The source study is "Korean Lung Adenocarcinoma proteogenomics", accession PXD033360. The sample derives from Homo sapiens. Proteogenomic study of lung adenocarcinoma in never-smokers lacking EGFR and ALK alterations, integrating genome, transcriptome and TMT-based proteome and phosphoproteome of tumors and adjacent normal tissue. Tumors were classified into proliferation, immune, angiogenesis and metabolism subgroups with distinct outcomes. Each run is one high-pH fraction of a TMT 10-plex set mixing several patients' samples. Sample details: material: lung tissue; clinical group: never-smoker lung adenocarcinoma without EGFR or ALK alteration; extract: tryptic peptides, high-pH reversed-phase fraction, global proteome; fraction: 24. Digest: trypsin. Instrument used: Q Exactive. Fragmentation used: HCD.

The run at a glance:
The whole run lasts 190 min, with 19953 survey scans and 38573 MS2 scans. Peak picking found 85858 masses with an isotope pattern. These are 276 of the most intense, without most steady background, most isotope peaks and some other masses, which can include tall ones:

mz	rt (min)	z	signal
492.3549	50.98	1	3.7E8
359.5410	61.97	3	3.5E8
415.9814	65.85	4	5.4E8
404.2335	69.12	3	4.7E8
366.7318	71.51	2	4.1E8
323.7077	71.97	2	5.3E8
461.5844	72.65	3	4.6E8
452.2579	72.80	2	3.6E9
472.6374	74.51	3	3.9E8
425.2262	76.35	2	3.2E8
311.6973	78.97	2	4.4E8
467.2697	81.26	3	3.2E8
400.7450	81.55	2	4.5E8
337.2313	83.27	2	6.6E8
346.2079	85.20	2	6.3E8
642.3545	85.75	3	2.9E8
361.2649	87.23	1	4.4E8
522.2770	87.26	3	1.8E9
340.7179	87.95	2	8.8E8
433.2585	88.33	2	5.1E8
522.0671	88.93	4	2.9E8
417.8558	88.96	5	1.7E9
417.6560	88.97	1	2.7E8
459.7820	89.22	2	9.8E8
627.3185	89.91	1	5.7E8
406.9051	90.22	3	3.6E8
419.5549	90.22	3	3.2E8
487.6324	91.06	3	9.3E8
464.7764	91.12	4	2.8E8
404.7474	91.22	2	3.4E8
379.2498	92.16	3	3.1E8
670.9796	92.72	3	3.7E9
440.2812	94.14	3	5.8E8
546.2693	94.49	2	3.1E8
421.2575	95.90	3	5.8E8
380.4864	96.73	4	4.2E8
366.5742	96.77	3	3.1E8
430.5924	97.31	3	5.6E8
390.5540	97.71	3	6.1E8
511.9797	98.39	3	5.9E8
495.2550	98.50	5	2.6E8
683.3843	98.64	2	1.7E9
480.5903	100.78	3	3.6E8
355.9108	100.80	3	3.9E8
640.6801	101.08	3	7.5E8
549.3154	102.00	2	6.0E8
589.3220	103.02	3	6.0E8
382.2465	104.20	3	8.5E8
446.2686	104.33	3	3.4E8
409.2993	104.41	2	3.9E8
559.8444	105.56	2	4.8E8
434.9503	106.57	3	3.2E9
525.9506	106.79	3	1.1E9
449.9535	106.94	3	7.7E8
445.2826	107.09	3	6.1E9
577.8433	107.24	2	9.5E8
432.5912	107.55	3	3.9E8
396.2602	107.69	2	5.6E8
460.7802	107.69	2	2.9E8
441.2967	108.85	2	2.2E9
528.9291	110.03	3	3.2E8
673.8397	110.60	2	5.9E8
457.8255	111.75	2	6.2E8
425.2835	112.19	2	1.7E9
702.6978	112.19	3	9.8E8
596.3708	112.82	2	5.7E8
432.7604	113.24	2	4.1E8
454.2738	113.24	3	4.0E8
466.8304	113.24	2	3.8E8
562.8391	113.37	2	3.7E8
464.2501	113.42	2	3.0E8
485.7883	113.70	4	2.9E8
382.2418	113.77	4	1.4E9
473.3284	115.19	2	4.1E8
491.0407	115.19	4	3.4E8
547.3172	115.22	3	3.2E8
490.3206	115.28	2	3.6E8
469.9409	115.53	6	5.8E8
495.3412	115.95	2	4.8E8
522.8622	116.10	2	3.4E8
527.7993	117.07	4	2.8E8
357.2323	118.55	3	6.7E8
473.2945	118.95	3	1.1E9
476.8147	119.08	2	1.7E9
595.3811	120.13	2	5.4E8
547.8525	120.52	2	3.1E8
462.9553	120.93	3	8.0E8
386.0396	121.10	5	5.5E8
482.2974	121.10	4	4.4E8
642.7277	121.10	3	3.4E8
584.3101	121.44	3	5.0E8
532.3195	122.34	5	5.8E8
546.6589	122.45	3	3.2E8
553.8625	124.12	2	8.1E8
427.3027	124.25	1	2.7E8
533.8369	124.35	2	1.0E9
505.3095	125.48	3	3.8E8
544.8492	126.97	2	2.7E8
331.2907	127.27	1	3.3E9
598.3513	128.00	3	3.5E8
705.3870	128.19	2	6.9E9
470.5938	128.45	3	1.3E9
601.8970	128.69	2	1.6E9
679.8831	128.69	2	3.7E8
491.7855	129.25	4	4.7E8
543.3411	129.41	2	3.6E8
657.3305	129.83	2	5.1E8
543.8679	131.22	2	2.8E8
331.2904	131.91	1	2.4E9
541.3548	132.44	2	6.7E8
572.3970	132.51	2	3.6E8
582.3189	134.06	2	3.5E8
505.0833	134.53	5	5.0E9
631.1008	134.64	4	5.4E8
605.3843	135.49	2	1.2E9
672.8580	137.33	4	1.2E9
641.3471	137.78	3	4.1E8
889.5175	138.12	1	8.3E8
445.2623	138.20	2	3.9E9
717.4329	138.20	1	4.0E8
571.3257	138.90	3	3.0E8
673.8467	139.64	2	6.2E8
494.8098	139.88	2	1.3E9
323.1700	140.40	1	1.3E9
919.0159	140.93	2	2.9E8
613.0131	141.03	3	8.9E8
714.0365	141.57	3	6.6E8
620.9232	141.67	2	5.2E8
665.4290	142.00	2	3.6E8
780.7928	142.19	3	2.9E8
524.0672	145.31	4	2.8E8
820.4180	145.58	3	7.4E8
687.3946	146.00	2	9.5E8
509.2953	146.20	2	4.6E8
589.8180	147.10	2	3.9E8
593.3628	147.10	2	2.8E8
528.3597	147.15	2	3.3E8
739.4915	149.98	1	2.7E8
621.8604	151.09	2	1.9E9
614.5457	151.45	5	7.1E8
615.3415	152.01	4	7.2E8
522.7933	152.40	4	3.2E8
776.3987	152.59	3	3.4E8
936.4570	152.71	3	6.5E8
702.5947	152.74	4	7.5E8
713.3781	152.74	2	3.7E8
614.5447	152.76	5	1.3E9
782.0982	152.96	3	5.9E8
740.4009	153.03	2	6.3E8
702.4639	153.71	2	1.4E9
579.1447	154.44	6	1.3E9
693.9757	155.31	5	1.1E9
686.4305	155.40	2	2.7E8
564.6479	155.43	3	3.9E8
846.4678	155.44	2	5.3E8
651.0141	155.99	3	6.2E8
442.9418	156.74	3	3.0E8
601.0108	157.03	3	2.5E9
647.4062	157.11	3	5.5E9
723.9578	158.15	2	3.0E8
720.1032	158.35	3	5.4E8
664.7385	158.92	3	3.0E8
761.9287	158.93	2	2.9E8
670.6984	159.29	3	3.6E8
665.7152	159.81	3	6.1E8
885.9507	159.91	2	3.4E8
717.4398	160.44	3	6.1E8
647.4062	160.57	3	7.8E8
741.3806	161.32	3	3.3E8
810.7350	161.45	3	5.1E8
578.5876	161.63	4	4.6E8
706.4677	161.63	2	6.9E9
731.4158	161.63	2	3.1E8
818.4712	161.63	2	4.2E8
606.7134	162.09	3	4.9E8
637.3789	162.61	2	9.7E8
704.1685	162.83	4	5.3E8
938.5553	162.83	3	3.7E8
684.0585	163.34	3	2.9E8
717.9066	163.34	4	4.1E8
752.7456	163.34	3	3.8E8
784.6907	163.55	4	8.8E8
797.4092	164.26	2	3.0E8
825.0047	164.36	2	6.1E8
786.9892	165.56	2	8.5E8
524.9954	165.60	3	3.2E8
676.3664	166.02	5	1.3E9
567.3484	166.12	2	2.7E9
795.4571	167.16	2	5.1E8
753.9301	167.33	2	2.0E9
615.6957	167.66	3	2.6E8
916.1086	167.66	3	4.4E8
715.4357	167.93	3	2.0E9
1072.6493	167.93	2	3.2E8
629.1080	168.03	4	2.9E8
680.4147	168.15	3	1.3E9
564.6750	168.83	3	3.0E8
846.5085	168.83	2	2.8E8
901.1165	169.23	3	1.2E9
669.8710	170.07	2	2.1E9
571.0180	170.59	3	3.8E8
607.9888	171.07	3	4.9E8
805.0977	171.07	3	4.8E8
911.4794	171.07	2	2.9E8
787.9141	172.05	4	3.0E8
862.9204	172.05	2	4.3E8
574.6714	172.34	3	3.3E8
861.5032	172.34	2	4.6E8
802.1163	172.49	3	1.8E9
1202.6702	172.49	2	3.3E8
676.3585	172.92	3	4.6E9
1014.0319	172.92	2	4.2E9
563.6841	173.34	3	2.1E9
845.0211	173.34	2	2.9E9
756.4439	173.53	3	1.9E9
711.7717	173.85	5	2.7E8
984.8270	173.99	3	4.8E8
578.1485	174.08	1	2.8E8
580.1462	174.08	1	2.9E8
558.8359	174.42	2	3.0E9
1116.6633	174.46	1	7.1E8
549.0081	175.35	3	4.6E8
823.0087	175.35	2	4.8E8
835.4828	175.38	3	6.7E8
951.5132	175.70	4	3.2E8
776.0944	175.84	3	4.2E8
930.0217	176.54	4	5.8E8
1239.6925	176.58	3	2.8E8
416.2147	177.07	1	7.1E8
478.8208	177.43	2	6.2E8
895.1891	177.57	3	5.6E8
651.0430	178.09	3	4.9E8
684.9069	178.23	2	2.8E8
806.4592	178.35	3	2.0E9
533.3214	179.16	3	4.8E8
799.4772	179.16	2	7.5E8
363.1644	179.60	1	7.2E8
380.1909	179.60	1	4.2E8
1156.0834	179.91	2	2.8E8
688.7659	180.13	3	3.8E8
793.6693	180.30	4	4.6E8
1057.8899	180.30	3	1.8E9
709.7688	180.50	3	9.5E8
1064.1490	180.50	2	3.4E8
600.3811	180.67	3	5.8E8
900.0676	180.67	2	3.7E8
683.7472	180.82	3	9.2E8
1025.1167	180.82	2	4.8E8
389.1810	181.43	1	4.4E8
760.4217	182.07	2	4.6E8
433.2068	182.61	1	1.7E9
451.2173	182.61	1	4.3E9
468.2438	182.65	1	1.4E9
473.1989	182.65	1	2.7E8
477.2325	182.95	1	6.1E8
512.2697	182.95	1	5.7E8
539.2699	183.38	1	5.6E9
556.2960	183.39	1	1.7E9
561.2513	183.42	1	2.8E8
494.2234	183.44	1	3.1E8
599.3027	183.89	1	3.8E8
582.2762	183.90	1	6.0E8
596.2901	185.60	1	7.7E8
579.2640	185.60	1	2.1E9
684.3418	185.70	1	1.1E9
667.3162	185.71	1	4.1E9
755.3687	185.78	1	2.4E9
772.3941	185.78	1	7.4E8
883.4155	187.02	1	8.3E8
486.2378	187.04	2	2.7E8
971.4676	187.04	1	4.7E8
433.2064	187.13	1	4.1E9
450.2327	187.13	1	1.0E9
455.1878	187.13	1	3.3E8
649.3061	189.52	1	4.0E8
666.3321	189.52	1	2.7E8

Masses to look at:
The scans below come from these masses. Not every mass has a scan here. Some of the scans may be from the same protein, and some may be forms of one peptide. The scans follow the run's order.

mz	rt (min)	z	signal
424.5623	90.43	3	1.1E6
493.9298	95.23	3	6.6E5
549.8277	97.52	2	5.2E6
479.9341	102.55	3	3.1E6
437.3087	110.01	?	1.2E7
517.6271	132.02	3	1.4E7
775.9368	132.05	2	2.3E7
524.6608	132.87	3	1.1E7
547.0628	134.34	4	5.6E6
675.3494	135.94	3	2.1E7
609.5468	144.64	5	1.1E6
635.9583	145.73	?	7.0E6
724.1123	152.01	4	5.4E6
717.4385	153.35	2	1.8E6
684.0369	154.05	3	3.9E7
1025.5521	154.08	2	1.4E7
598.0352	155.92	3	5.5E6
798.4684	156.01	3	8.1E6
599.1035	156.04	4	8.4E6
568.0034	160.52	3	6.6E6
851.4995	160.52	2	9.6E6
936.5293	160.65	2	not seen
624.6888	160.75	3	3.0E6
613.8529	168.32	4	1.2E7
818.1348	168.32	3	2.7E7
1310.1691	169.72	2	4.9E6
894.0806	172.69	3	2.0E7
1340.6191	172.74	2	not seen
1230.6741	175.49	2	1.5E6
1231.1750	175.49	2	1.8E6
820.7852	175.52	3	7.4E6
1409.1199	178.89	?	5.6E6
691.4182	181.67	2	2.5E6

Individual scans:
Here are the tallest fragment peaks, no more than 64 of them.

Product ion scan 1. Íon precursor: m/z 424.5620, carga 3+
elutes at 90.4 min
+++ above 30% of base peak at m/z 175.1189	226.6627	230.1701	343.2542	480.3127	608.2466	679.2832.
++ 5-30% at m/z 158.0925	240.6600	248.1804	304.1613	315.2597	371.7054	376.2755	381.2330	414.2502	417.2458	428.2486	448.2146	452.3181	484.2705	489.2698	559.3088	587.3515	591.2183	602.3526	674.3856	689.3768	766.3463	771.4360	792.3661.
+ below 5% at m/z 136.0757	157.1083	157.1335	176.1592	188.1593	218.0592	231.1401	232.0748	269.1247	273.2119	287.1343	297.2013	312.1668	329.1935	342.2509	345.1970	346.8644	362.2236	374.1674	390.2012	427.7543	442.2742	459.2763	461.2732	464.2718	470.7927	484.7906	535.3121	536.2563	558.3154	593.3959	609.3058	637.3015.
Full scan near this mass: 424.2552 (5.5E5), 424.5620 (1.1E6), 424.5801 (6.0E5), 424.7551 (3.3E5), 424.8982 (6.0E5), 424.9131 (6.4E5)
Best candidate: [TMT6plex]-LHLAC[Carbamidomethyl]GSER
Match probability: 99%
Source protein: Low-density lipoprotein receptor-related protein 10 (LRP10, Q7Z4F1)
Peak annotations: 157.1083 (y1-H2O), 158.0925 (y1-NH3), 175.1189 (y1), 218.0592 (internal C[Carbamidomethyl]G), 230.1701 (whole tag), 232.0748 (internal AC[Carbamidomethyl]), 240.6600 (b2++), 287.1343 (y2-NH3), 297.2013 (b3++), 304.1613 (y2), 315.2597 (a1), 343.2542 (b1), 374.1674 (y3-NH3), 448.2146 (y4), 452.3181 (a2), 480.3127 (b2), 591.2183 (y5-NH3), 593.3959 (b3), 608.2466 (y5), 679.2832 (y6), 792.3661 (y7)

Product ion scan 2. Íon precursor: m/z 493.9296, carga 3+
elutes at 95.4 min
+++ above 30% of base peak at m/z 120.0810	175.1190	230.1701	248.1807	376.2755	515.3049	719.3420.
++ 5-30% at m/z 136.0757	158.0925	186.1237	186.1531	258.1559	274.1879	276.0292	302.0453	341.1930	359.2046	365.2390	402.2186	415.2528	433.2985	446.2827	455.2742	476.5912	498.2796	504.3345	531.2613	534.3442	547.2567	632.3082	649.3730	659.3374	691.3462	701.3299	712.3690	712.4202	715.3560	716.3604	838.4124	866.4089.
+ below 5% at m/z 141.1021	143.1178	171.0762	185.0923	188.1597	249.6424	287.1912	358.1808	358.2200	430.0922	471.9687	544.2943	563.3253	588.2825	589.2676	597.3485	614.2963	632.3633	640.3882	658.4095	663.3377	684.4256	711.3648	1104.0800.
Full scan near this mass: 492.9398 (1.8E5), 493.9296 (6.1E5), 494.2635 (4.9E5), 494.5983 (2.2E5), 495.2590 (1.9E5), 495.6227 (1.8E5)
Best candidate: [TMT6plex]-GN[Deamidated]ETSFVPSRR
Match probability: 99%
Source protein: Myosin-11 (MYH11, P35749)
Peak annotations: 120.0810 (imm. F), 158.0925 (y1-NH3), 175.1190 (y1), 230.1701 (whole tag), 249.6424 (y4-NH3++), 258.1559 (y4++), 287.1912 (b1), 341.1930 (internal PSR), 402.2186 (b2), 498.2796 (y4-NH3), 515.3049 (y4), 531.2613 (b3), 597.3485 (y5-NH3), 614.2963 (b4-H2O), 632.3082 (b4), 691.3462 (a5), 701.3299 (b5-H2O), 719.3420 (b5), 838.4124 (a6), 866.4089 (b6)

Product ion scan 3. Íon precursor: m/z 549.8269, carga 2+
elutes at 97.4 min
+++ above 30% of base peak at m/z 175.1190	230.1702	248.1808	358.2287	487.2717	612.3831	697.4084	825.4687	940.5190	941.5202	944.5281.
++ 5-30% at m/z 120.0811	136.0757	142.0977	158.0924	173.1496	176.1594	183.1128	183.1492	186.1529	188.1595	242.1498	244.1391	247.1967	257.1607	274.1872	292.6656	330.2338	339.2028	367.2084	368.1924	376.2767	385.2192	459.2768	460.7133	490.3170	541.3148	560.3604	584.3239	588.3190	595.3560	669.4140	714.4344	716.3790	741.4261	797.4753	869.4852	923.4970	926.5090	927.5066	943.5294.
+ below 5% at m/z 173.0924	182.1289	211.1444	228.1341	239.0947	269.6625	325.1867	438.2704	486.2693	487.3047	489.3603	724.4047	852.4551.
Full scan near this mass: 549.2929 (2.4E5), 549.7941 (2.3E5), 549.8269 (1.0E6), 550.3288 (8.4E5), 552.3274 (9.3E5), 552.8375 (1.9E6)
Best candidate: [TMT6plex]-QEPLQVR
Match probability: 99%
Source protein: Proton-coupled zinc antiporter SLC30A9, mitochondrial (SLC30A9, Q6PML9)
Peak annotations: 158.0924 (y1-NH3), 175.1190 (y1), 183.1492 (internal PL-CO), 211.1444 (internal PL), 228.1341 (internal QV), 230.1702 (whole tag), 242.1498 (internal LQ), 257.1607 (y2-NH3), 274.1872 (y2), 330.2338 (a1), 339.2028 (internal PLQ), 358.2287 (b1), 385.2192 (y3-NH3), 438.2704 (internal PLQV), 459.2768 (a2), 487.2717 (b2), 541.3148 (precursor-NH3++), 584.3239 (b3), 595.3560 (y5-NH3), 612.3831 (y5), 669.4140 (a4), 697.4084 (b4), 724.4047 (y6-NH3), 741.4261 (y6), 797.4753 (a5), 825.4687 (b5)

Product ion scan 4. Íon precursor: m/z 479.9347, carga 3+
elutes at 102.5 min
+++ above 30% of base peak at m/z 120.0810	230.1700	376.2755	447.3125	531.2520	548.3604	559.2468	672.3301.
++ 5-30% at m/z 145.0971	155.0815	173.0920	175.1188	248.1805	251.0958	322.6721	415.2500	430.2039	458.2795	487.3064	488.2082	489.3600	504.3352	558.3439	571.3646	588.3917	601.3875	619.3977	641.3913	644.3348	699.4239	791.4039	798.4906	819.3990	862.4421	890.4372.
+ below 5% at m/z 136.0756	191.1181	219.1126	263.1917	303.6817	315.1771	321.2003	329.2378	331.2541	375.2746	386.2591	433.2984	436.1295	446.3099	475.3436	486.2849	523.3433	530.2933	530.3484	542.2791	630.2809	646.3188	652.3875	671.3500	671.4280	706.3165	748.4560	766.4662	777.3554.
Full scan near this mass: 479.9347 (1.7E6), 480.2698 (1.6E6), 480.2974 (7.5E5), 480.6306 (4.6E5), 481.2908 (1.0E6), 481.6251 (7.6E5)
Best candidate: ASRDEIFATAK[TMT6plex]
Match probability: 99%
Source protein: Myosin-11 (MYH11, P35749)
Peak annotations: 120.0810 (imm. F), 145.0971 (internal AT-CO), 155.0815 (internal AT-H2O), 173.0920 (internal AT), 191.1181 (internal FA-CO), 219.1126 (internal FA), 230.1700 (whole tag), 315.1771 (b3), 376.2755 (y1), 430.2039 (b4), 447.3125 (y2), 488.2082 (internal SRDE), 530.3484 (y3-H2O), 531.2520 (a5), 548.3604 (y3), 559.2468 (b5), 601.3875 (y4-H2O), 619.3977 (y4), 644.3348 (a6), 672.3301 (b6), 748.4560 (y5-H2O), 766.4662 (y5), 791.4039 (a7), 819.3990 (b7), 862.4421 (a8), 890.4372 (b8)

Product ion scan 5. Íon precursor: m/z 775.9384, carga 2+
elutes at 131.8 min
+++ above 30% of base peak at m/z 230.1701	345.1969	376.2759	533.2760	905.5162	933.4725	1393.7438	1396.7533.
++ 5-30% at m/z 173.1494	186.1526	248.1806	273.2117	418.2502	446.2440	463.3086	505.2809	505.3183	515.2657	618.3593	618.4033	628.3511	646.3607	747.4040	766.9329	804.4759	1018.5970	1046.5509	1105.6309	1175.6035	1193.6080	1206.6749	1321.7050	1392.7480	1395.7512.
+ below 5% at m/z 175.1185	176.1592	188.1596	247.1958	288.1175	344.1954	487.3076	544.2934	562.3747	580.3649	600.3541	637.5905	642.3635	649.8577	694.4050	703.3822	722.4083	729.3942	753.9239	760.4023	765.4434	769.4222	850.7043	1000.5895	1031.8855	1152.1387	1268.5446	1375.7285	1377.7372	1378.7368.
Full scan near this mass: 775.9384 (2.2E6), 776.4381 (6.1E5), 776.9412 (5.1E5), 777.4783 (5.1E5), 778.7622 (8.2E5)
Best candidate: [TMT6plex]-DTSITGELEK[TMT6plex]
Match probability: 99%
Source protein: Myosin-11 (MYH11, P35749)
Peak annotations: 230.1701 (whole tag), 288.1175 (internal TGE), 345.1969 (b1), 376.2759 (y1), 418.2502 (a2), 446.2440 (b2), 487.3076 (y2-H2O), 505.2809 (a3), 505.3183 (y2), 515.2657 (b3-H2O), 533.2760 (b3), 618.4033 (y3), 628.3511 (b4-H2O), 646.3607 (b4), 729.3942 (b5-H2O), 747.4040 (b5), 766.9329 (precursor-H2O++), 905.5162 (y6), 933.4725 (b7), 1000.5895 (y7-H2O), 1018.5970 (y7), 1046.5509 (b8), 1105.6309 (y8), 1175.6035 (b9), 1206.6749 (y9)

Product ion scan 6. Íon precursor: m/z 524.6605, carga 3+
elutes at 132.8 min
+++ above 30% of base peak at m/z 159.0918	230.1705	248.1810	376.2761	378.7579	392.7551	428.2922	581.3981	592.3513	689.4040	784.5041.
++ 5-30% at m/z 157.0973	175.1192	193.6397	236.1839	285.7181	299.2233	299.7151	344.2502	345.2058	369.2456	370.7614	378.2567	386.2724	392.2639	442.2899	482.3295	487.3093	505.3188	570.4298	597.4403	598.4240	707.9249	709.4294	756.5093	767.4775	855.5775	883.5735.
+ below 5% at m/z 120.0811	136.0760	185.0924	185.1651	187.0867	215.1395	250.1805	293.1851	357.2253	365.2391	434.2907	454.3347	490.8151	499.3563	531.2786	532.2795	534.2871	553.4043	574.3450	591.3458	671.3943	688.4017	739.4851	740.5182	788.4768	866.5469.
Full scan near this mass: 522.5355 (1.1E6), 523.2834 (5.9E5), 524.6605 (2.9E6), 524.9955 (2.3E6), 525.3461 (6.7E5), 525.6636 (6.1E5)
Best candidate: [TMT6plex]-RLVWVPSEK[TMT6plex]
Match probability: 99%
Source protein: Myosin-11 (MYH11, P35749)
Peak annotations: 157.0973 (internal PS-CO), 159.0918 (imm. W), 185.0924 (internal PS), 193.6397 (b1++), 230.1705 (whole tag), 250.1805 (b2++), 299.7151 (b3++), 345.2058 (y4++), 376.2761 (y1), 386.2724 (b1), 392.7551 (b4++), 442.2899 (b5++), 482.3295 (b2-NH3), 487.3093 (y2-H2O), 490.8151 (b6++), 499.3563 (b2), 505.3188 (y2), 570.4298 (a3), 574.3450 (y3-H2O), 581.3981 (b3-NH3), 592.3513 (y3), 598.4240 (b3), 671.3943 (y4-H2O), 689.4040 (y4), 756.5093 (a4), 767.4775 (b4-NH3), 784.5041 (b4), 788.4768 (y5), 855.5775 (a5), 866.5469 (b5-NH3), 883.5735 (b5)

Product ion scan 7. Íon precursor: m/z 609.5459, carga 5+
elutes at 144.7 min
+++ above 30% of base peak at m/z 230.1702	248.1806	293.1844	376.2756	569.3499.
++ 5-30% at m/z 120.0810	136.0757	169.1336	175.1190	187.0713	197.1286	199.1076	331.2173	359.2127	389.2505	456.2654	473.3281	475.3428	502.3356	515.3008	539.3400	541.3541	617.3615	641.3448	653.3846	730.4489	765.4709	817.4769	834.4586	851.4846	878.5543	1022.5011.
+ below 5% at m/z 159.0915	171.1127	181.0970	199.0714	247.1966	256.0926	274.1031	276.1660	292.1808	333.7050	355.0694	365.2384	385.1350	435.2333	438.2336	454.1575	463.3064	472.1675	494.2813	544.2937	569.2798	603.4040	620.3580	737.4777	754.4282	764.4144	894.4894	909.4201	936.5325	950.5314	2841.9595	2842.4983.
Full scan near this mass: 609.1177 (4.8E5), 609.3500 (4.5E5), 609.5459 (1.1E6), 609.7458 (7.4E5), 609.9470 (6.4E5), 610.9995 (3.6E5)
Best candidate: unidentified

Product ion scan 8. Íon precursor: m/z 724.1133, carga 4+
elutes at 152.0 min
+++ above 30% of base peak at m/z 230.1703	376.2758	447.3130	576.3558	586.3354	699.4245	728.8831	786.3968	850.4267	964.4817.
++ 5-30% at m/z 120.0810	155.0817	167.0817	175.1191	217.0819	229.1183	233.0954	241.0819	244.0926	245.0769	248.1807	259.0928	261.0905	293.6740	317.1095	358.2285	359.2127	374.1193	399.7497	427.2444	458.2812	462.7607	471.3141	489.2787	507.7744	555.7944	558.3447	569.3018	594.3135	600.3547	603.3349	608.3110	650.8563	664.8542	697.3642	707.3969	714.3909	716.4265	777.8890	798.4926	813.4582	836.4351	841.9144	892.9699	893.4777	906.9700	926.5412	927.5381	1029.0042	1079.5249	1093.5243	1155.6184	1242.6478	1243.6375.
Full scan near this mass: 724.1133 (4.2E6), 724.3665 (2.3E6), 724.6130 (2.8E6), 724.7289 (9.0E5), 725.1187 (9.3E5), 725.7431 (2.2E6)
Best candidate: [TMT6plex]-QLEEERNSLQDQLDEEMEAK[TMT6plex] via the M+1 peak
Match probability: 99%
Source protein: Myosin-11 (MYH11, P35749)
Peak annotations: 217.0819 (internal DE-CO), 229.1183 (internal LD), 230.1703 (whole tag), 233.0954 (internal EM-CO), 241.0819 (internal EE-H2O), 244.0926 (internal QD), 245.0769 (internal DE), 259.0928 (internal EE), 261.0905 (internal EM), 358.2285 (b1), 374.1193 (internal DEE), 376.2758 (y1), 447.3130 (y2), 471.3141 (b2), 507.7744 (b6++), 555.7944 (b7-H2O++), 558.3447 (y3-H2O), 576.3558 (y3), 600.3547 (b3), 608.3110 (b8++), 664.8542 (b9++), 707.3969 (y4), 728.8831 (b10++), 777.8890 (b11-NH3++), 786.3968 (b11++), 836.4351 (y5), 841.9144 (b12-NH3++), 850.4267 (b12++), 906.9700 (b13++), 964.4817 (b14++), 1029.0042 (b15++), 1093.5243 (b16++)

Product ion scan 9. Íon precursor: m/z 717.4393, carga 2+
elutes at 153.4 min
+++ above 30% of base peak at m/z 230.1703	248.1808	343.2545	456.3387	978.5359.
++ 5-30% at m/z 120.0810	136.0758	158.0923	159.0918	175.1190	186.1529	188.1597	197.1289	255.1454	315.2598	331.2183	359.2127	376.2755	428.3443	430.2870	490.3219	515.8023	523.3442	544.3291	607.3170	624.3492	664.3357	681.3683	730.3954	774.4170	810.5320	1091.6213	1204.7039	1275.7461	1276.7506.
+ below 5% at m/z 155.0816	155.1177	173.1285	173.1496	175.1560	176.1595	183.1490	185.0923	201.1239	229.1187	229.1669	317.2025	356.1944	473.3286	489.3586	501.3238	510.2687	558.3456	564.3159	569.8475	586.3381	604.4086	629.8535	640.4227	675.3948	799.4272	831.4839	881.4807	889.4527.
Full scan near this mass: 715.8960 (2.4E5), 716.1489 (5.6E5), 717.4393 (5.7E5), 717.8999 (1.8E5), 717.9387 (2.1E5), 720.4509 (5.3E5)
Best candidate: [TMT6plex]-LLPSLGPPGPTR
Match probability: 99%
Source protein: Low-density lipoprotein receptor-related protein 10 (LRP10, Q7Z4F1)
Peak annotations: 158.0923 (y1-NH3), 175.1190 (y1), 230.1703 (whole tag), 315.2598 (a1), 343.2545 (b1), 356.1944 (y3-NH3), 428.3443 (a2), 456.3387 (b2), 510.2687 (y5-NH3), 607.3170 (y6-NH3), 624.3492 (y6), 640.4227 (b4), 664.3357 (y7-NH3), 681.3683 (y7), 810.5320 (b6), 881.4807 (y9), 978.5359 (y10), 1091.6213 (y11)

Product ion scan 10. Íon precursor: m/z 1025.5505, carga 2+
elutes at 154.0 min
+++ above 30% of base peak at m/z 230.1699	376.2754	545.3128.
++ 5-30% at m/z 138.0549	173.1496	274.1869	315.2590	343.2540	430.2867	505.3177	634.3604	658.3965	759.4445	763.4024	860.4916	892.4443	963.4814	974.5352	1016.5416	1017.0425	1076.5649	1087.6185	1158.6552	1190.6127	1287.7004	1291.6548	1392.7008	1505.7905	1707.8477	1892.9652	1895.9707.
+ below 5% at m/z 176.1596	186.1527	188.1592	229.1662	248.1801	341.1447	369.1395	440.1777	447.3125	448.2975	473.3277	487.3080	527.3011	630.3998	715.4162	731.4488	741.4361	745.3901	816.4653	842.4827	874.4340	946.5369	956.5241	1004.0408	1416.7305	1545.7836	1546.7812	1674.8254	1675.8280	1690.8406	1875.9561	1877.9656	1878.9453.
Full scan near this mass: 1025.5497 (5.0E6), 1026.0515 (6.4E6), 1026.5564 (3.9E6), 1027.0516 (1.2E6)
Best candidate: [TMT6plex]-ISDLTTNLAEEEEK[TMT6plex]
Match probability: 99%
Source protein: Myosin-11 (MYH11, P35749)
Peak annotations: 230.1699 (whole tag), 315.2590 (a1), 343.2540 (b1), 376.2754 (y1), 430.2867 (b2), 487.3080 (y2-H2O), 505.3177 (y2), 527.3011 (b3-H2O), 545.3128 (b3), 630.3998 (a4), 634.3604 (y3), 658.3965 (b4), 731.4488 (a5), 741.4361 (b5-H2O), 745.3901 (y4-H2O), 759.4445 (b5), 763.4024 (y4), 842.4827 (b6-H2O), 860.4916 (b6), 874.4340 (y5-H2O), 892.4443 (y5), 946.5369 (a7), 956.5241 (b7-H2O), 963.4814 (y6), 974.5352 (b7), 1016.5416 (precursor-H2O++), 1017.0425 (precursor-NH3++), 1076.5649 (y7), 1087.6185 (b8), 1158.6552 (b9), 1190.6127 (y8), 1287.7004 (b10), 1291.6548 (y9), 1392.7008 (y10), 1416.7305 (b11), 1505.7905 (y11), 1545.7836 (b12), 1546.7812 (b12 isotope), 1674.8254 (b13), 1707.8477 (y13)

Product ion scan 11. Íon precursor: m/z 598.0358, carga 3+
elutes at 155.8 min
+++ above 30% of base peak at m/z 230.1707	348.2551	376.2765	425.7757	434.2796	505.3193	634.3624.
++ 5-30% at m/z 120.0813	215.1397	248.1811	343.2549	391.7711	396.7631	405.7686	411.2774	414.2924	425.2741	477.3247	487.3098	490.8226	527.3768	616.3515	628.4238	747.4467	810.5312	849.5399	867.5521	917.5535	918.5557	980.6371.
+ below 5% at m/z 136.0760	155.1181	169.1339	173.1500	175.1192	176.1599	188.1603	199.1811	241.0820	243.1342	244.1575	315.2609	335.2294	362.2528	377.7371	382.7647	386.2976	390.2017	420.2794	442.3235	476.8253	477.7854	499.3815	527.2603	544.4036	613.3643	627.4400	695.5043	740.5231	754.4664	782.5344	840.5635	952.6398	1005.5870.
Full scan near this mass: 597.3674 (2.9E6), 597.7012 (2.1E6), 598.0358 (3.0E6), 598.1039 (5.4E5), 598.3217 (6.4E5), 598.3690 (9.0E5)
Best candidate: [TMT6plex]-LALM[Oxidation]LSGLIEEK[TMT6plex] via the M+1 peak
Match probability: 90%
Source protein: Melanoma inhibitory activity protein 2 (MIA2, Q96PC5)
Peak annotations: 230.1707 (whole tag), 244.1575 (y2-H2O++), 315.2609 (a1), 343.2549 (b1), 376.2765 (y1), 386.2976 (a2), 414.2924 (b2), 487.3098 (y2-H2O), 499.3815 (a3), 505.3193 (y2), 527.3768 (b3), 616.3515 (y3-H2O), 634.3624 (y3), 747.4467 (y4), 810.5312 (b6-CH4SO), 867.5521 (b7-CH4SO), 917.5535 (y6), 918.5557 (y6 isotope), 980.6371 (b8-CH4SO)

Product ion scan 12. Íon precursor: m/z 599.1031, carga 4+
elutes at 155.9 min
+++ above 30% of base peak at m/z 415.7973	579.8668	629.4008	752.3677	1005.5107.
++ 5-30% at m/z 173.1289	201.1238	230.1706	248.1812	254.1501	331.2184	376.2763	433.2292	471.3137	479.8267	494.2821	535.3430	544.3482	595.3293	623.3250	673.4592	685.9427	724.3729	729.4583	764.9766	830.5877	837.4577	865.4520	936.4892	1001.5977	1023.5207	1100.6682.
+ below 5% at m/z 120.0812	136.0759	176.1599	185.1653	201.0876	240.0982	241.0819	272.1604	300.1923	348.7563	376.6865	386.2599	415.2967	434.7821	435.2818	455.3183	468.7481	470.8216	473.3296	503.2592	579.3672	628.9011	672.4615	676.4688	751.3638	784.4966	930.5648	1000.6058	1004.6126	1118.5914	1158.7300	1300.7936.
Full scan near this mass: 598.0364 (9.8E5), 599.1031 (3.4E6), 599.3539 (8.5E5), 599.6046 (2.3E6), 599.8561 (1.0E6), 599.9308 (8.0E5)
Best candidate: [TMT6plex]-TYEEIASLVAEQPK[TMT6plex]K[TMT6plex]
Match probability: 99%
Source protein: Sorting nexin-9 (SNX9, Q9Y5X1)
Peak annotations: 136.0759 (imm. Y), 173.1289 (internal SL-CO), 201.0876 (internal AE), 201.1238 (internal SL), 230.1706 (whole tag), 254.1501 (internal IAS-H2O), 272.1604 (internal IAS), 300.1923 (internal SLV), 331.2184 (b1), 376.2763 (y1), 415.7973 (y3++), 455.3183 (internal PK[TMT6plex]), 471.3137 (y4-NH3++), 479.8267 (y4++), 494.2821 (b2), 535.3430 (y5-H2O++), 544.3482 (y5++), 579.8668 (y6++), 595.3293 (a3), 623.3250 (b3), 629.4008 (y7++), 685.9427 (y8++), 724.3729 (a4), 729.4583 (y9++), 752.3677 (b4), 764.9766 (y10++), 830.5877 (y3), 837.4577 (a5), 865.4520 (b5), 936.4892 (b6), 1005.5107 (b7-H2O), 1023.5207 (b7), 1118.5914 (b8-H2O), 1158.7300 (y6)

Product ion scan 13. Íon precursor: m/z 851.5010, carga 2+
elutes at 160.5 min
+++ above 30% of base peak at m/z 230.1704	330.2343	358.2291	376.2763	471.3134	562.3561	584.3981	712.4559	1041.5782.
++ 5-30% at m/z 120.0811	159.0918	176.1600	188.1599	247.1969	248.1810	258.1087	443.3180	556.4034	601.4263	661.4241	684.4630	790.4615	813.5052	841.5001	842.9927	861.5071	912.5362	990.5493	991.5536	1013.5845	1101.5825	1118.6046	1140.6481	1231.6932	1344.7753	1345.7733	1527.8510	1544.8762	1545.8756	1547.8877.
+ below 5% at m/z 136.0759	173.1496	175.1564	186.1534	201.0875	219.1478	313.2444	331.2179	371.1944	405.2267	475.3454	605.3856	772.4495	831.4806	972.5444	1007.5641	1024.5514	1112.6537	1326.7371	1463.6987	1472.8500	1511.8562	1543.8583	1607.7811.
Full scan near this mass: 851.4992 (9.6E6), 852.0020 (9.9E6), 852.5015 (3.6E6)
Best candidate: [TMT6plex]-QLLQEAEVWK[TMT6plex]
Match probability: 99%
Source protein: Melanoma inhibitory activity protein 2 (MIA2, Q96PC5) (or a close relative)
Peak annotations: 159.0918 (imm. W), 201.0875 (internal EA), 230.1704 (whole tag), 258.1087 (internal QE), 330.2343 (a1), 358.2291 (b1), 371.1944 (internal LQE), 376.2763 (y1), 443.3180 (a2), 471.3134 (b2), 556.4034 (a3), 562.3561 (y2), 584.3981 (b3), 661.4241 (y3), 684.4630 (a4), 712.4559 (b4), 772.4495 (y4-H2O), 790.4615 (y4), 813.5052 (a5), 841.5001 (b5), 842.9927 (precursor-NH3++), 861.5071 (y5), 912.5362 (b6), 972.5444 (y6-H2O), 990.5493 (y6), 1013.5845 (a7), 1024.5514 (b7-NH3), 1041.5782 (b7), 1101.5825 (y7-NH3), 1112.6537 (a8), 1118.6046 (y7), 1140.6481 (b8), 1231.6932 (y8), 1326.7371 (b9), 1344.7753 (y9), 1345.7733 (y9 isotope)

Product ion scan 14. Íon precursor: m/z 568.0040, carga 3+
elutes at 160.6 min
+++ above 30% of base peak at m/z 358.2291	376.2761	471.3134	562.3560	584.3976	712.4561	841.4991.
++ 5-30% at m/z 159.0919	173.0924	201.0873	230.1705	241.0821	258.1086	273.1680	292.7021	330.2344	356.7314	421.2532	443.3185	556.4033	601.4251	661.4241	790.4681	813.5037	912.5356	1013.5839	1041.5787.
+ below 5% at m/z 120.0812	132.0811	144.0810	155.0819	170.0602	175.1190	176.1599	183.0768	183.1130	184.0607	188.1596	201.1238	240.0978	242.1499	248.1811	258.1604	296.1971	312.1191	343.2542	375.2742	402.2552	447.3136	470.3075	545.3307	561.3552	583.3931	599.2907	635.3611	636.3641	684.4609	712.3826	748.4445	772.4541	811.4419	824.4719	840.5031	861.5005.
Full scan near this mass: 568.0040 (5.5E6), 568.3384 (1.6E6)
Same neutral mass as scan 13, in a different charge state and at about the same time. Shared peaks include that scan's b5, b6, b7, y1, y2, y3, y4 and y5.
Best candidate: [TMT6plex]-QLLQEAEVWK[TMT6plex]
Match probability: 99%
Source protein: Melanoma inhibitory activity protein 2 (MIA2, Q96PC5) (or a close relative)
Peak annotations: 159.0919 (imm. W), 173.0924 (internal EA-CO), 183.0768 (internal EA-H2O), 201.0873 (internal EA), 230.1705 (whole tag), 240.0978 (internal QE-H2O), 242.1499 (internal LQ), 258.1086 (internal QE), 273.1680 (y2-NH3++), 330.2344 (a1), 358.2291 (b1), 376.2761 (y1), 443.3185 (a2), 471.3134 (b2), 545.3307 (y2-NH3), 556.4033 (a3), 562.3560 (y2), 584.3976 (b3), 661.4241 (y3), 684.4609 (a4), 712.4561 (b4), 772.4541 (y4-H2O), 790.4681 (y4), 813.5037 (a5), 824.4719 (b5-NH3), 841.4991 (b5), 861.5005 (y5), 912.5356 (b6), 1013.5839 (a7), 1041.5787 (b7)

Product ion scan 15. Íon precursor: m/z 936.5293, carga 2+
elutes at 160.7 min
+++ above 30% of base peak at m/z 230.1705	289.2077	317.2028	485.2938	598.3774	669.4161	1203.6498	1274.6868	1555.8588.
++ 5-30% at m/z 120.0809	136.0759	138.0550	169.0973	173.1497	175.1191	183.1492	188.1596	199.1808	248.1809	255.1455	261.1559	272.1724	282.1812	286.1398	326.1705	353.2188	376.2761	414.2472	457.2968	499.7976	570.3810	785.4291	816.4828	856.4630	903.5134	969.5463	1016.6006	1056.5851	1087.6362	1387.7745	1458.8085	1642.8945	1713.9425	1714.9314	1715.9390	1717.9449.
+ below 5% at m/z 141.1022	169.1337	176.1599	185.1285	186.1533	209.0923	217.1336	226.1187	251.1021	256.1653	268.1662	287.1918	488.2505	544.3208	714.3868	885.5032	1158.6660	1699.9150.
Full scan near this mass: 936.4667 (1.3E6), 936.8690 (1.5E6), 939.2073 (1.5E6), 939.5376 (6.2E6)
Best candidate: [TMT6plex]-SPALAFSLAATAQAAPR
Match probability: 99%
Source protein: KH domain-containing RNA-binding protein QKI (QKI, Q96PU8)
Peak annotations: 120.0809 (imm. F), 141.1022 (internal PA-CO), 169.0973 (internal PA), 175.1191 (y1), 185.1285 (internal AL), 230.1705 (whole tag), 255.1455 (y2-NH3), 256.1653 (internal ALA), 272.1724 (y2), 282.1812 (internal PAL), 289.2077 (a1), 317.2028 (b1), 353.2188 (internal PALA), 457.2968 (a3), 485.2938 (b3), 570.3810 (a4), 598.3774 (b4), 669.4161 (b5), 714.3868 (y7), 785.4291 (y8), 816.4828 (b6), 856.4630 (y9), 885.5032 (b7-H2O), 903.5134 (b7), 969.5463 (y10), 1016.6006 (b8), 1056.5851 (y11), 1087.6362 (b9), 1158.6660 (b10), 1203.6498 (y12), 1274.6868 (y13), 1387.7745 (y14), 1458.8085 (b13), 1555.8588 (y16)

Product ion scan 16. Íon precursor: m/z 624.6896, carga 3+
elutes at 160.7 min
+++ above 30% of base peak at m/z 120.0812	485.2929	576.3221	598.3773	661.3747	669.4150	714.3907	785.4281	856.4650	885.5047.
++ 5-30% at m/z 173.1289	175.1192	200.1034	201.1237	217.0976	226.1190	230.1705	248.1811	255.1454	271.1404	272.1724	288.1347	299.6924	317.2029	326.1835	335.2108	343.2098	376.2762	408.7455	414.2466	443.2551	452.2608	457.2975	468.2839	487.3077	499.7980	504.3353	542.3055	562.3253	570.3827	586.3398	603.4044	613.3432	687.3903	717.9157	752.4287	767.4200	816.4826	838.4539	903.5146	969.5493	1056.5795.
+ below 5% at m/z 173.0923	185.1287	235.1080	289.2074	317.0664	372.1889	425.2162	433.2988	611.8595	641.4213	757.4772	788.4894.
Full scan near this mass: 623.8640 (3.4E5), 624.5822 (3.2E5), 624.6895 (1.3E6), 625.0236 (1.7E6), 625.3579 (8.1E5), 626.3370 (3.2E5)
The same neutral mass as scan 15, in a different charge state and at about the same time. The peaks in common include scan 15's b7, y1, y2, y7, y8, y9, y10 and y11.
Best candidate: [TMT6plex]-SPALAFSLAATAQAAPR
Match probability: 99%
Source protein: KH domain-containing RNA-binding protein QKI (QKI, Q96PU8)
Peak annotations: 120.0812 (imm. F), 173.0923 (internal AT), 173.1289 (internal SL-CO), 175.1192 (y1), 185.1287 (internal AL), 200.1034 (internal AQ), 201.1237 (internal SL), 217.0976 (internal FS-H2O), 230.1705 (whole tag), 235.1080 (internal FS), 255.1454 (y2-NH3), 271.1404 (internal AQA), 272.1724 (y2), 289.2074 (a1), 317.2029 (b1), 326.1835 (y3-NH3), 343.2098 (y3), 372.1889 (internal ATAQ), 414.2466 (y4), 457.2975 (a3), 485.2929 (b3), 542.3055 (y5), 570.3827 (a4), 598.3773 (b4), 613.3432 (y6), 641.4213 (a5), 669.4150 (b5), 714.3907 (y7), 767.4200 (y8-H2O), 785.4281 (y8), 788.4894 (a6), 816.4826 (b6), 838.4539 (y9-H2O), 856.4650 (y9), 885.5047 (b7-H2O), 903.5146 (b7), 969.5493 (y10), 1056.5795 (y11)

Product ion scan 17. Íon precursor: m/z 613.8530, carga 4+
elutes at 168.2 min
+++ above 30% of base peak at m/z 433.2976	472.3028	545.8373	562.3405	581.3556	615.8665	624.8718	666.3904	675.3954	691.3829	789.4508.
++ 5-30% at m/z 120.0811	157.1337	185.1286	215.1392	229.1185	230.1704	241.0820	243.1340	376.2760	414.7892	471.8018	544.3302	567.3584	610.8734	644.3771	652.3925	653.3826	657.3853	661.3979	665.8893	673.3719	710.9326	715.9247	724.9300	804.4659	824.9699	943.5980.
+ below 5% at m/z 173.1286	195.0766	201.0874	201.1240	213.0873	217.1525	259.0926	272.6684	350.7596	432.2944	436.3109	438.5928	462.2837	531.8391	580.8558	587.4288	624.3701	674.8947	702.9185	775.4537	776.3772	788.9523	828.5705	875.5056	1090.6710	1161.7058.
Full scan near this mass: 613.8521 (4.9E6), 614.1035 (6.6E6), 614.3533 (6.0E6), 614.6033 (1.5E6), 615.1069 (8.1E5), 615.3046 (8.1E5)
Best candidate: [TMT6plex]-K[TMT6plex]LQDFASTVEALEEGK[TMT6plex]
Match probability: 99%
Source protein: Myosin-11 (MYH11, P35749)
Peak annotations: 120.0811 (imm. F), 157.1337 (internal AL-CO), 173.1286 (internal TV-CO), 185.1286 (internal AL), 201.0874 (internal EA), 201.1240 (internal TV), 215.1392 (internal LE-CO), 217.1525 (y2++), 229.1185 (internal VE), 230.1704 (whole tag), 241.0820 (internal EE-H2O), 243.1340 (internal LE), 259.0926 (internal EE), 272.6684 (y3-H2O++), 350.7596 (b2++), 376.2760 (y1), 414.7892 (b3++), 433.2976 (y2), 472.3028 (b4++), 544.3302 (y3-H2O), 545.8373 (b5++), 562.3405 (y3), 581.3556 (b6++), 587.4288 (b1), 615.8665 (b7-H2O++), 624.8718 (b7++), 666.3904 (b8-H2O++), 673.3719 (y4-H2O), 675.3954 (b8++), 691.3829 (y4), 715.9247 (b9-H2O++), 724.9300 (b9++), 789.4508 (b10++), 804.4659 (y5), 824.9699 (b11++), 828.5705 (b3), 875.5056 (y6), 943.5980 (b4), 1090.6710 (b5), 1161.7058 (b6)

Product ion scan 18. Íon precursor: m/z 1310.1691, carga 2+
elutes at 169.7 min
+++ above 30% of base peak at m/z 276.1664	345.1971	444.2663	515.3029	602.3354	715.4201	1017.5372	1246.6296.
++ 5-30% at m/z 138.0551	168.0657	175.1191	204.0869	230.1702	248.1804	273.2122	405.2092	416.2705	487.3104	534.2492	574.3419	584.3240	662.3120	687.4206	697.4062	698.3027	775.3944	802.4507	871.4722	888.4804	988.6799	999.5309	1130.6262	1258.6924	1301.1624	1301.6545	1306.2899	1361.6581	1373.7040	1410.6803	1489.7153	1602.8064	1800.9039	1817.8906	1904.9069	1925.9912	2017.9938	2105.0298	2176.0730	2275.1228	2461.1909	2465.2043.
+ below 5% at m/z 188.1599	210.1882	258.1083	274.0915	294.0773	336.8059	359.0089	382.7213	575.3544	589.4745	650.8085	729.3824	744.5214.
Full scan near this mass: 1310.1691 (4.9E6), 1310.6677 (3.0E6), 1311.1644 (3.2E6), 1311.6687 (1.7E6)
Best candidate: [TMT6plex]-DVASLSSQLQDTQELLQEETR
Match probability: 99%
Source protein: Myosin-11 (MYH11, P35749)
Peak annotations: 175.1191 (y1), 230.1702 (whole tag), 258.1083 (internal QE), 276.1664 (y2), 345.1971 (b1), 405.2092 (y3), 416.2705 (a2), 444.2663 (b2), 487.3104 (a3), 515.3029 (b3), 534.2492 (y4), 574.3419 (a4), 584.3240 (b4-H2O), 602.3354 (b4), 662.3120 (y5), 687.4206 (a5), 697.4062 (b5-H2O), 715.4201 (b5), 775.3944 (y6), 802.4507 (b6), 871.4722 (b7-H2O), 888.4804 (y7), 999.5309 (b8-H2O), 1017.5372 (b8), 1130.6262 (b9), 1246.6296 (y10), 1258.6924 (b10), 1301.1624 (precursor-H2O++), 1301.6545 (precursor-NH3++), 1361.6581 (y11), 1373.7040 (b11), 1489.7153 (y12), 1602.8064 (b13), 1817.8906 (y15), 1904.9069 (y16), 2017.9938 (y17), 2105.0298 (y18), 2176.0730 (y19), 2275.1228 (y20)

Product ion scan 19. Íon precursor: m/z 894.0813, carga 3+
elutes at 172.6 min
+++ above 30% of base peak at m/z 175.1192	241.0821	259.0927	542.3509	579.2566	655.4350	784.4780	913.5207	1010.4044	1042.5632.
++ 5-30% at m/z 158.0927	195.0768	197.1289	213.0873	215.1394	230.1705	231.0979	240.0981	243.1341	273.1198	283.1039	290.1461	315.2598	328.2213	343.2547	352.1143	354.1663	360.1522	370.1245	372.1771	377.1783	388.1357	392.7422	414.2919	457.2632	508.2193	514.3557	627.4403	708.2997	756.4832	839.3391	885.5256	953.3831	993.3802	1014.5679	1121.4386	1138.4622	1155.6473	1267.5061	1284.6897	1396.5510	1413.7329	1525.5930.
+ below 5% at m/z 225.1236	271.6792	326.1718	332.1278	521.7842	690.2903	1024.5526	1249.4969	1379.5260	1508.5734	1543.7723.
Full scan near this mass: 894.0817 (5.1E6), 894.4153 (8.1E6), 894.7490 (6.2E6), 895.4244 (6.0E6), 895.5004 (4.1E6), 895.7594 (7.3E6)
Best candidate: [TMT6plex]-IAQLEEELEEEQGNMEAMSDR
Match probability: 99%
Source protein: Myosin-11 (MYH11, P35749)
Peak annotations: 158.0927 (y1-NH3), 175.1192 (y1), 215.1394 (internal LE-CO), 225.1236 (internal LE-H2O), 230.1705 (whole tag), 231.0979 (internal EE-CO), 241.0821 (internal EE-H2O), 243.1341 (internal LE), 259.0927 (internal EE), 273.1198 (y2-NH3), 290.1461 (y2), 315.2598 (a1), 332.1278 (internal MEA), 343.2547 (b1), 354.1663 (internal LEE-H2O), 360.1522 (y3-NH3), 370.1245 (internal EEE-H2O), 372.1771 (internal LEE), 377.1783 (y3), 388.1357 (internal EEE), 414.2919 (b2), 508.2193 (y4), 514.3557 (a3), 542.3509 (b3), 579.2566 (y5), 627.4403 (a4), 655.4350 (b4), 690.2903 (y6-H2O), 708.2997 (y6), 756.4832 (a5), 784.4780 (b5), 839.3391 (y7), 885.5256 (a6), 913.5207 (b6), 953.3831 (y8), 993.3802 (y9-NH3), 1010.4044 (y9), 1014.5679 (a7), 1024.5526 (b7-H2O), 1042.5632 (b7), 1121.4386 (y10-NH3), 1138.4622 (y10), 1155.6473 (b8), 1249.4969 (y11-H2O), 1267.5061 (y11), 1284.6897 (b9), 1379.5260 (y12-NH3), 1396.5510 (y12), 1413.7329 (b10), 1508.5734 (y13-NH3), 1525.5930 (y13)

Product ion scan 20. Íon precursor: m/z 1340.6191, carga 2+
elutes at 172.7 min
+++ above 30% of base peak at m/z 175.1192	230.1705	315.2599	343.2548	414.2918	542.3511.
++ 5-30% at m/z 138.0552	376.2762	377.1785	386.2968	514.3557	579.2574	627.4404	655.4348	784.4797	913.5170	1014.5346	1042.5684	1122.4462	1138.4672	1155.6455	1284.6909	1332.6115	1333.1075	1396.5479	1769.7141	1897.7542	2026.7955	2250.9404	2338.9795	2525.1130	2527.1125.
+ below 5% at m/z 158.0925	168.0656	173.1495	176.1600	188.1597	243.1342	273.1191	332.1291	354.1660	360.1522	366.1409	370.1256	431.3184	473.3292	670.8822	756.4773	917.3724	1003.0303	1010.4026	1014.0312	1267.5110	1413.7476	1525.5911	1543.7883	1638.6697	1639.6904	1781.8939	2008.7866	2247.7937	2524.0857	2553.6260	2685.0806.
Same neutral mass as scan 19, in a different charge state and at about the same time. Recurring here: that scan's y1, y3, y5, y9, y10, y11, y12 and y13.
Best candidate: [TMT6plex]-IAQLEEELEEEQGNMEAMSDR
Match probability: 99%
Source protein: Myosin-11 (MYH11, P35749)
Peak annotations: 158.0925 (y1-NH3), 175.1192 (y1), 230.1705 (whole tag), 243.1342 (internal LE), 273.1191 (y2-NH3), 315.2599 (a1), 332.1291 (internal MEA), 343.2548 (b1), 360.1522 (y3-NH3), 377.1785 (y3), 386.2968 (a2), 414.2918 (b2), 514.3557 (a3), 542.3511 (b3), 579.2574 (y5), 627.4404 (a4), 655.4348 (b4), 784.4797 (b5), 913.5170 (b6), 1010.4026 (y9), 1042.5684 (b7), 1138.4672 (y10), 1155.6455 (b8), 1267.5110 (y11), 1284.6909 (b9), 1396.5479 (y12), 1413.7476 (b10), 1525.5911 (y13), 1638.6697 (y14), 2008.7866 (y17-NH3)

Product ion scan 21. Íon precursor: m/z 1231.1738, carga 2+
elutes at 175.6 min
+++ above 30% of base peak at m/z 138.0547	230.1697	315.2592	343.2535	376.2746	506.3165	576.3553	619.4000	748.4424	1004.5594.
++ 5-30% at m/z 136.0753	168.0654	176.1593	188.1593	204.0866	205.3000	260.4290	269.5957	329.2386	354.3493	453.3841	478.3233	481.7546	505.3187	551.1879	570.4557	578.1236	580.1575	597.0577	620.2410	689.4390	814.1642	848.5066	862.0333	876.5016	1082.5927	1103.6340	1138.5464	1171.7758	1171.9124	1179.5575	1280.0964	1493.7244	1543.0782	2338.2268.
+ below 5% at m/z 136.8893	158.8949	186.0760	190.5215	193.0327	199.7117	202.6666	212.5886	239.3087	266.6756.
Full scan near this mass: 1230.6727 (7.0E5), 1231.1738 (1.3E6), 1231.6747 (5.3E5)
Best candidate: [TMT6plex]-LYLEQQVQFYETIAEK[TMT6plex] via the M+1 peak
Match probability: 98%
Source protein: Sorting nexin-9 (SNX9, Q9Y5X1)
Peak annotations: 136.0753 (imm. Y), 230.1697 (whole tag), 315.2592 (a1), 343.2535 (b1), 376.2746 (y1), 478.3233 (a2), 505.3187 (y2), 506.3165 (b2), 576.3553 (y3), 619.4000 (b3), 689.4390 (y4), 748.4424 (b4), 848.5066 (a5), 876.5016 (b5), 1004.5594 (b6), 1082.5927 (y7), 1103.6340 (b7)

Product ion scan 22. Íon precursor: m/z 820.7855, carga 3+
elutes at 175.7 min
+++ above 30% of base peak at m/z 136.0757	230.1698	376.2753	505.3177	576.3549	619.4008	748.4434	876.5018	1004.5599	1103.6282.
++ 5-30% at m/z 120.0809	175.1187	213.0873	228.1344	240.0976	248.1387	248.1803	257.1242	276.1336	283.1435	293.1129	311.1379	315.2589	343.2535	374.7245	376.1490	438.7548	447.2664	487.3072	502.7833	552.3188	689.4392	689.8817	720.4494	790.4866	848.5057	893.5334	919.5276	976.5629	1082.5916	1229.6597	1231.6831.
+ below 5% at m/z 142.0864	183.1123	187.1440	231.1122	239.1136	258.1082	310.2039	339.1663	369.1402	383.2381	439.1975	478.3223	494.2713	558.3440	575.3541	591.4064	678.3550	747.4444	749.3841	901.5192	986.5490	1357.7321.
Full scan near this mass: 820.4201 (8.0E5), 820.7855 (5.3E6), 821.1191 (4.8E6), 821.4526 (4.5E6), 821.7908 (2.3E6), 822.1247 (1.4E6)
Best candidate: [TMT6plex]-LYLEQQVQFYETIAEK[TMT6plex]
Match probability: 99%
Source protein: Sorting nexin-9 (SNX9, Q9Y5X1)
Peak annotations: 120.0809 (imm. F), 136.0757 (imm. Y), 228.1344 (internal QV), 230.1698 (whole tag), 240.0976 (internal EQ-H2O), 248.1387 (internal QF-CO), 257.1242 (internal QQ), 258.1082 (internal EQ), 276.1336 (internal QF), 283.1435 (internal FY-CO), 293.1129 (internal YE), 311.1379 (internal FY), 315.2589 (a1), 343.2535 (b1), 376.2753 (y1), 439.1975 (internal QFY), 478.3223 (a2), 487.3072 (y2-H2O), 505.3177 (y2), 558.3440 (y3-H2O), 576.3549 (y3), 591.4064 (a3), 619.4008 (b3), 689.4392 (y4), 720.4494 (a4), 748.4434 (b4), 790.4866 (y5), 848.5057 (a5), 876.5018 (b5), 901.5192 (y6-H2O), 919.5276 (y6), 976.5629 (a6), 986.5490 (b6-H2O), 1004.5599 (b6), 1082.5916 (y7), 1103.6282 (b7), 1229.6597 (y8), 1231.6831 (b8)

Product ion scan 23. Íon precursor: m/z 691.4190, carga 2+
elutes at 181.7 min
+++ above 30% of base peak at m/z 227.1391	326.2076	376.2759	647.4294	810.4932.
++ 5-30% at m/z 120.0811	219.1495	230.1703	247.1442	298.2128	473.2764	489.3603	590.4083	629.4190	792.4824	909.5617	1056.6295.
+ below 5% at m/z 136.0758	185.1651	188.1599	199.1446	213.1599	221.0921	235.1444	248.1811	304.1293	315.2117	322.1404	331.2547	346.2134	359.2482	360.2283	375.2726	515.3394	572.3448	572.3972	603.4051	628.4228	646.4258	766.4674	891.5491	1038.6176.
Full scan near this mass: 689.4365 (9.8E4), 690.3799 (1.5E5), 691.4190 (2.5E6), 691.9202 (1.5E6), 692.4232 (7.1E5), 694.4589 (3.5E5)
Best candidate: [Acetyl]-ALVFVYGTLK[TMT6plex]
Match probability: 99%
Source protein: Gamma-glutamylaminecyclotransferase (GGACT, Q9BVM4)
Peak annotations: 120.0811 (imm. F), 136.0758 (imm. Y), 185.1651 (internal LV-CO), 199.1446 (a2), 213.1599 (internal LV), 219.1495 (internal VF-CO), 221.0921 (internal YG), 227.1391 (b2), 230.1703 (whole tag), 247.1442 (internal VF), 298.2128 (a3), 304.1293 (internal YGT-H2O), 322.1404 (internal YGT), 326.2076 (b3), 346.2134 (internal VFV), 359.2482 (y1-NH3), 360.2283 (internal LVF), 376.2759 (y1), 473.2764 (b4), 489.3603 (y2), 572.3448 (b5), 572.3972 (y3-H2O), 590.4083 (y3), 629.4190 (y4-H2O), 647.4294 (y4), 792.4824 (y5-H2O), 810.4932 (y5), 891.5491 (y6-H2O), 909.5617 (y6), 1038.6176 (y7-H2O), 1056.6295 (y7)

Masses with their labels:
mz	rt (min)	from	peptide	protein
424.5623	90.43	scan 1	[TMT6plex]-LHLAC[Carbamidomethyl]GSER	LRP10
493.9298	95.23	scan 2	[TMT6plex]-GN[Deamidated]ETSFVPSRR	MYH11
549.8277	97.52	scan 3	[TMT6plex]-QEPLQVR	SLC30A9
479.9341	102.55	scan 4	ASRDEIFATAK[TMT6plex]	MYH11
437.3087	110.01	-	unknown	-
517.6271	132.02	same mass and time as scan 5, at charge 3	[TMT6plex]-DTSITGELEK[TMT6plex]	MYH11
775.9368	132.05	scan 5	[TMT6plex]-DTSITGELEK[TMT6plex]	MYH11
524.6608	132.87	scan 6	[TMT6plex]-RLVWVPSEK[TMT6plex]	MYH11
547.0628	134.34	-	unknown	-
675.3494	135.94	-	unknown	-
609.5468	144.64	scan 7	unknown	-
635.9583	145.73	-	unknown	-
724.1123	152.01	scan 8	[TMT6plex]-QLEEERNSLQDQLDEEMEAK[TMT6plex] via the M+1 peak	MYH11
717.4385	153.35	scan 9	[TMT6plex]-LLPSLGPPGPTR	LRP10
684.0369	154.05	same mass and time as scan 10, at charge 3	[TMT6plex]-ISDLTTNLAEEEEK[TMT6plex]	MYH11
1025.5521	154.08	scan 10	[TMT6plex]-ISDLTTNLAEEEEK[TMT6plex]	MYH11
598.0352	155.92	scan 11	[TMT6plex]-LALM[Oxidation]LSGLIEEK[TMT6plex] via the M+1 peak	MIA2
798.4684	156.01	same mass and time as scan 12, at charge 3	[TMT6plex]-TYEEIASLVAEQPK[TMT6plex]K[TMT6plex]	SNX9
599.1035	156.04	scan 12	[TMT6plex]-TYEEIASLVAEQPK[TMT6plex]K[TMT6plex]	SNX9
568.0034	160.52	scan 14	[TMT6plex]-QLLQEAEVWK[TMT6plex]	MIA2 (or a close relative)
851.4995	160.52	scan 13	[TMT6plex]-QLLQEAEVWK[TMT6plex]	MIA2 (or a close relative)
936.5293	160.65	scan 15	[TMT6plex]-SPALAFSLAATAQAAPR	QKI
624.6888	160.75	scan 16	[TMT6plex]-SPALAFSLAATAQAAPR	QKI
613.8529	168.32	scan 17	[TMT6plex]-K[TMT6plex]LQDFASTVEALEEGK[TMT6plex]	MYH11
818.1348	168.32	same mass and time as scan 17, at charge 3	[TMT6plex]-K[TMT6plex]LQDFASTVEALEEGK[TMT6plex]	MYH11
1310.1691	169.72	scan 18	[TMT6plex]-DVASLSSQLQDTQELLQEETR	MYH11
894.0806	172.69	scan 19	[TMT6plex]-IAQLEEELEEEQGNMEAMSDR	MYH11
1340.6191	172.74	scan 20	[TMT6plex]-IAQLEEELEEEQGNMEAMSDR	MYH11
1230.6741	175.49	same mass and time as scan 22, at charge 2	[TMT6plex]-LYLEQQVQFYETIAEK[TMT6plex]	SNX9
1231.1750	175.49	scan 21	[TMT6plex]-LYLEQQVQFYETIAEK[TMT6plex] via the M+1 peak	SNX9
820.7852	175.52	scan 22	[TMT6plex]-LYLEQQVQFYETIAEK[TMT6plex]	SNX9
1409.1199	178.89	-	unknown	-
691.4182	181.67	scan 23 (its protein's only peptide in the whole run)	[Acetyl]-ALVFVYGTLK[TMT6plex]	GGACT (rests on one peptide)

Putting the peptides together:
- Scans 1 and 9: 2 peptides of Low-density lipoprotein receptor-related protein 10 (LRP10, Q7Z4F1). These scans cover residues 76-84 and 662-673 of its 713 residues.
- Scans 2, 4, 5, 6, 8, 10, 17, 18, 19 and 20: 9 peptides of Myosin-11 (MYH11, P35749). These scans cover residues 34-42, 207-216, 1008-1021, 1309-1329, 1340-1359, 1379-1394, 1666-1676, 1738-1758 and 1931-1941 of its 1972 residues.
- Scans 11, 13 and 14: 2 peptides of Melanoma inhibitory activity protein 2 (MIA2, Q96PC5). These scans cover residues 686-697 and 832-841 of its 1412 residues. 1 of the peptides could also come from a close relative.
- Scans 12, 21 and 22: 2 peptides of Sorting nexin-9 (SNX9, Q9Y5X1). These scans cover residues 470-484 and 569-584 of its 595 residues.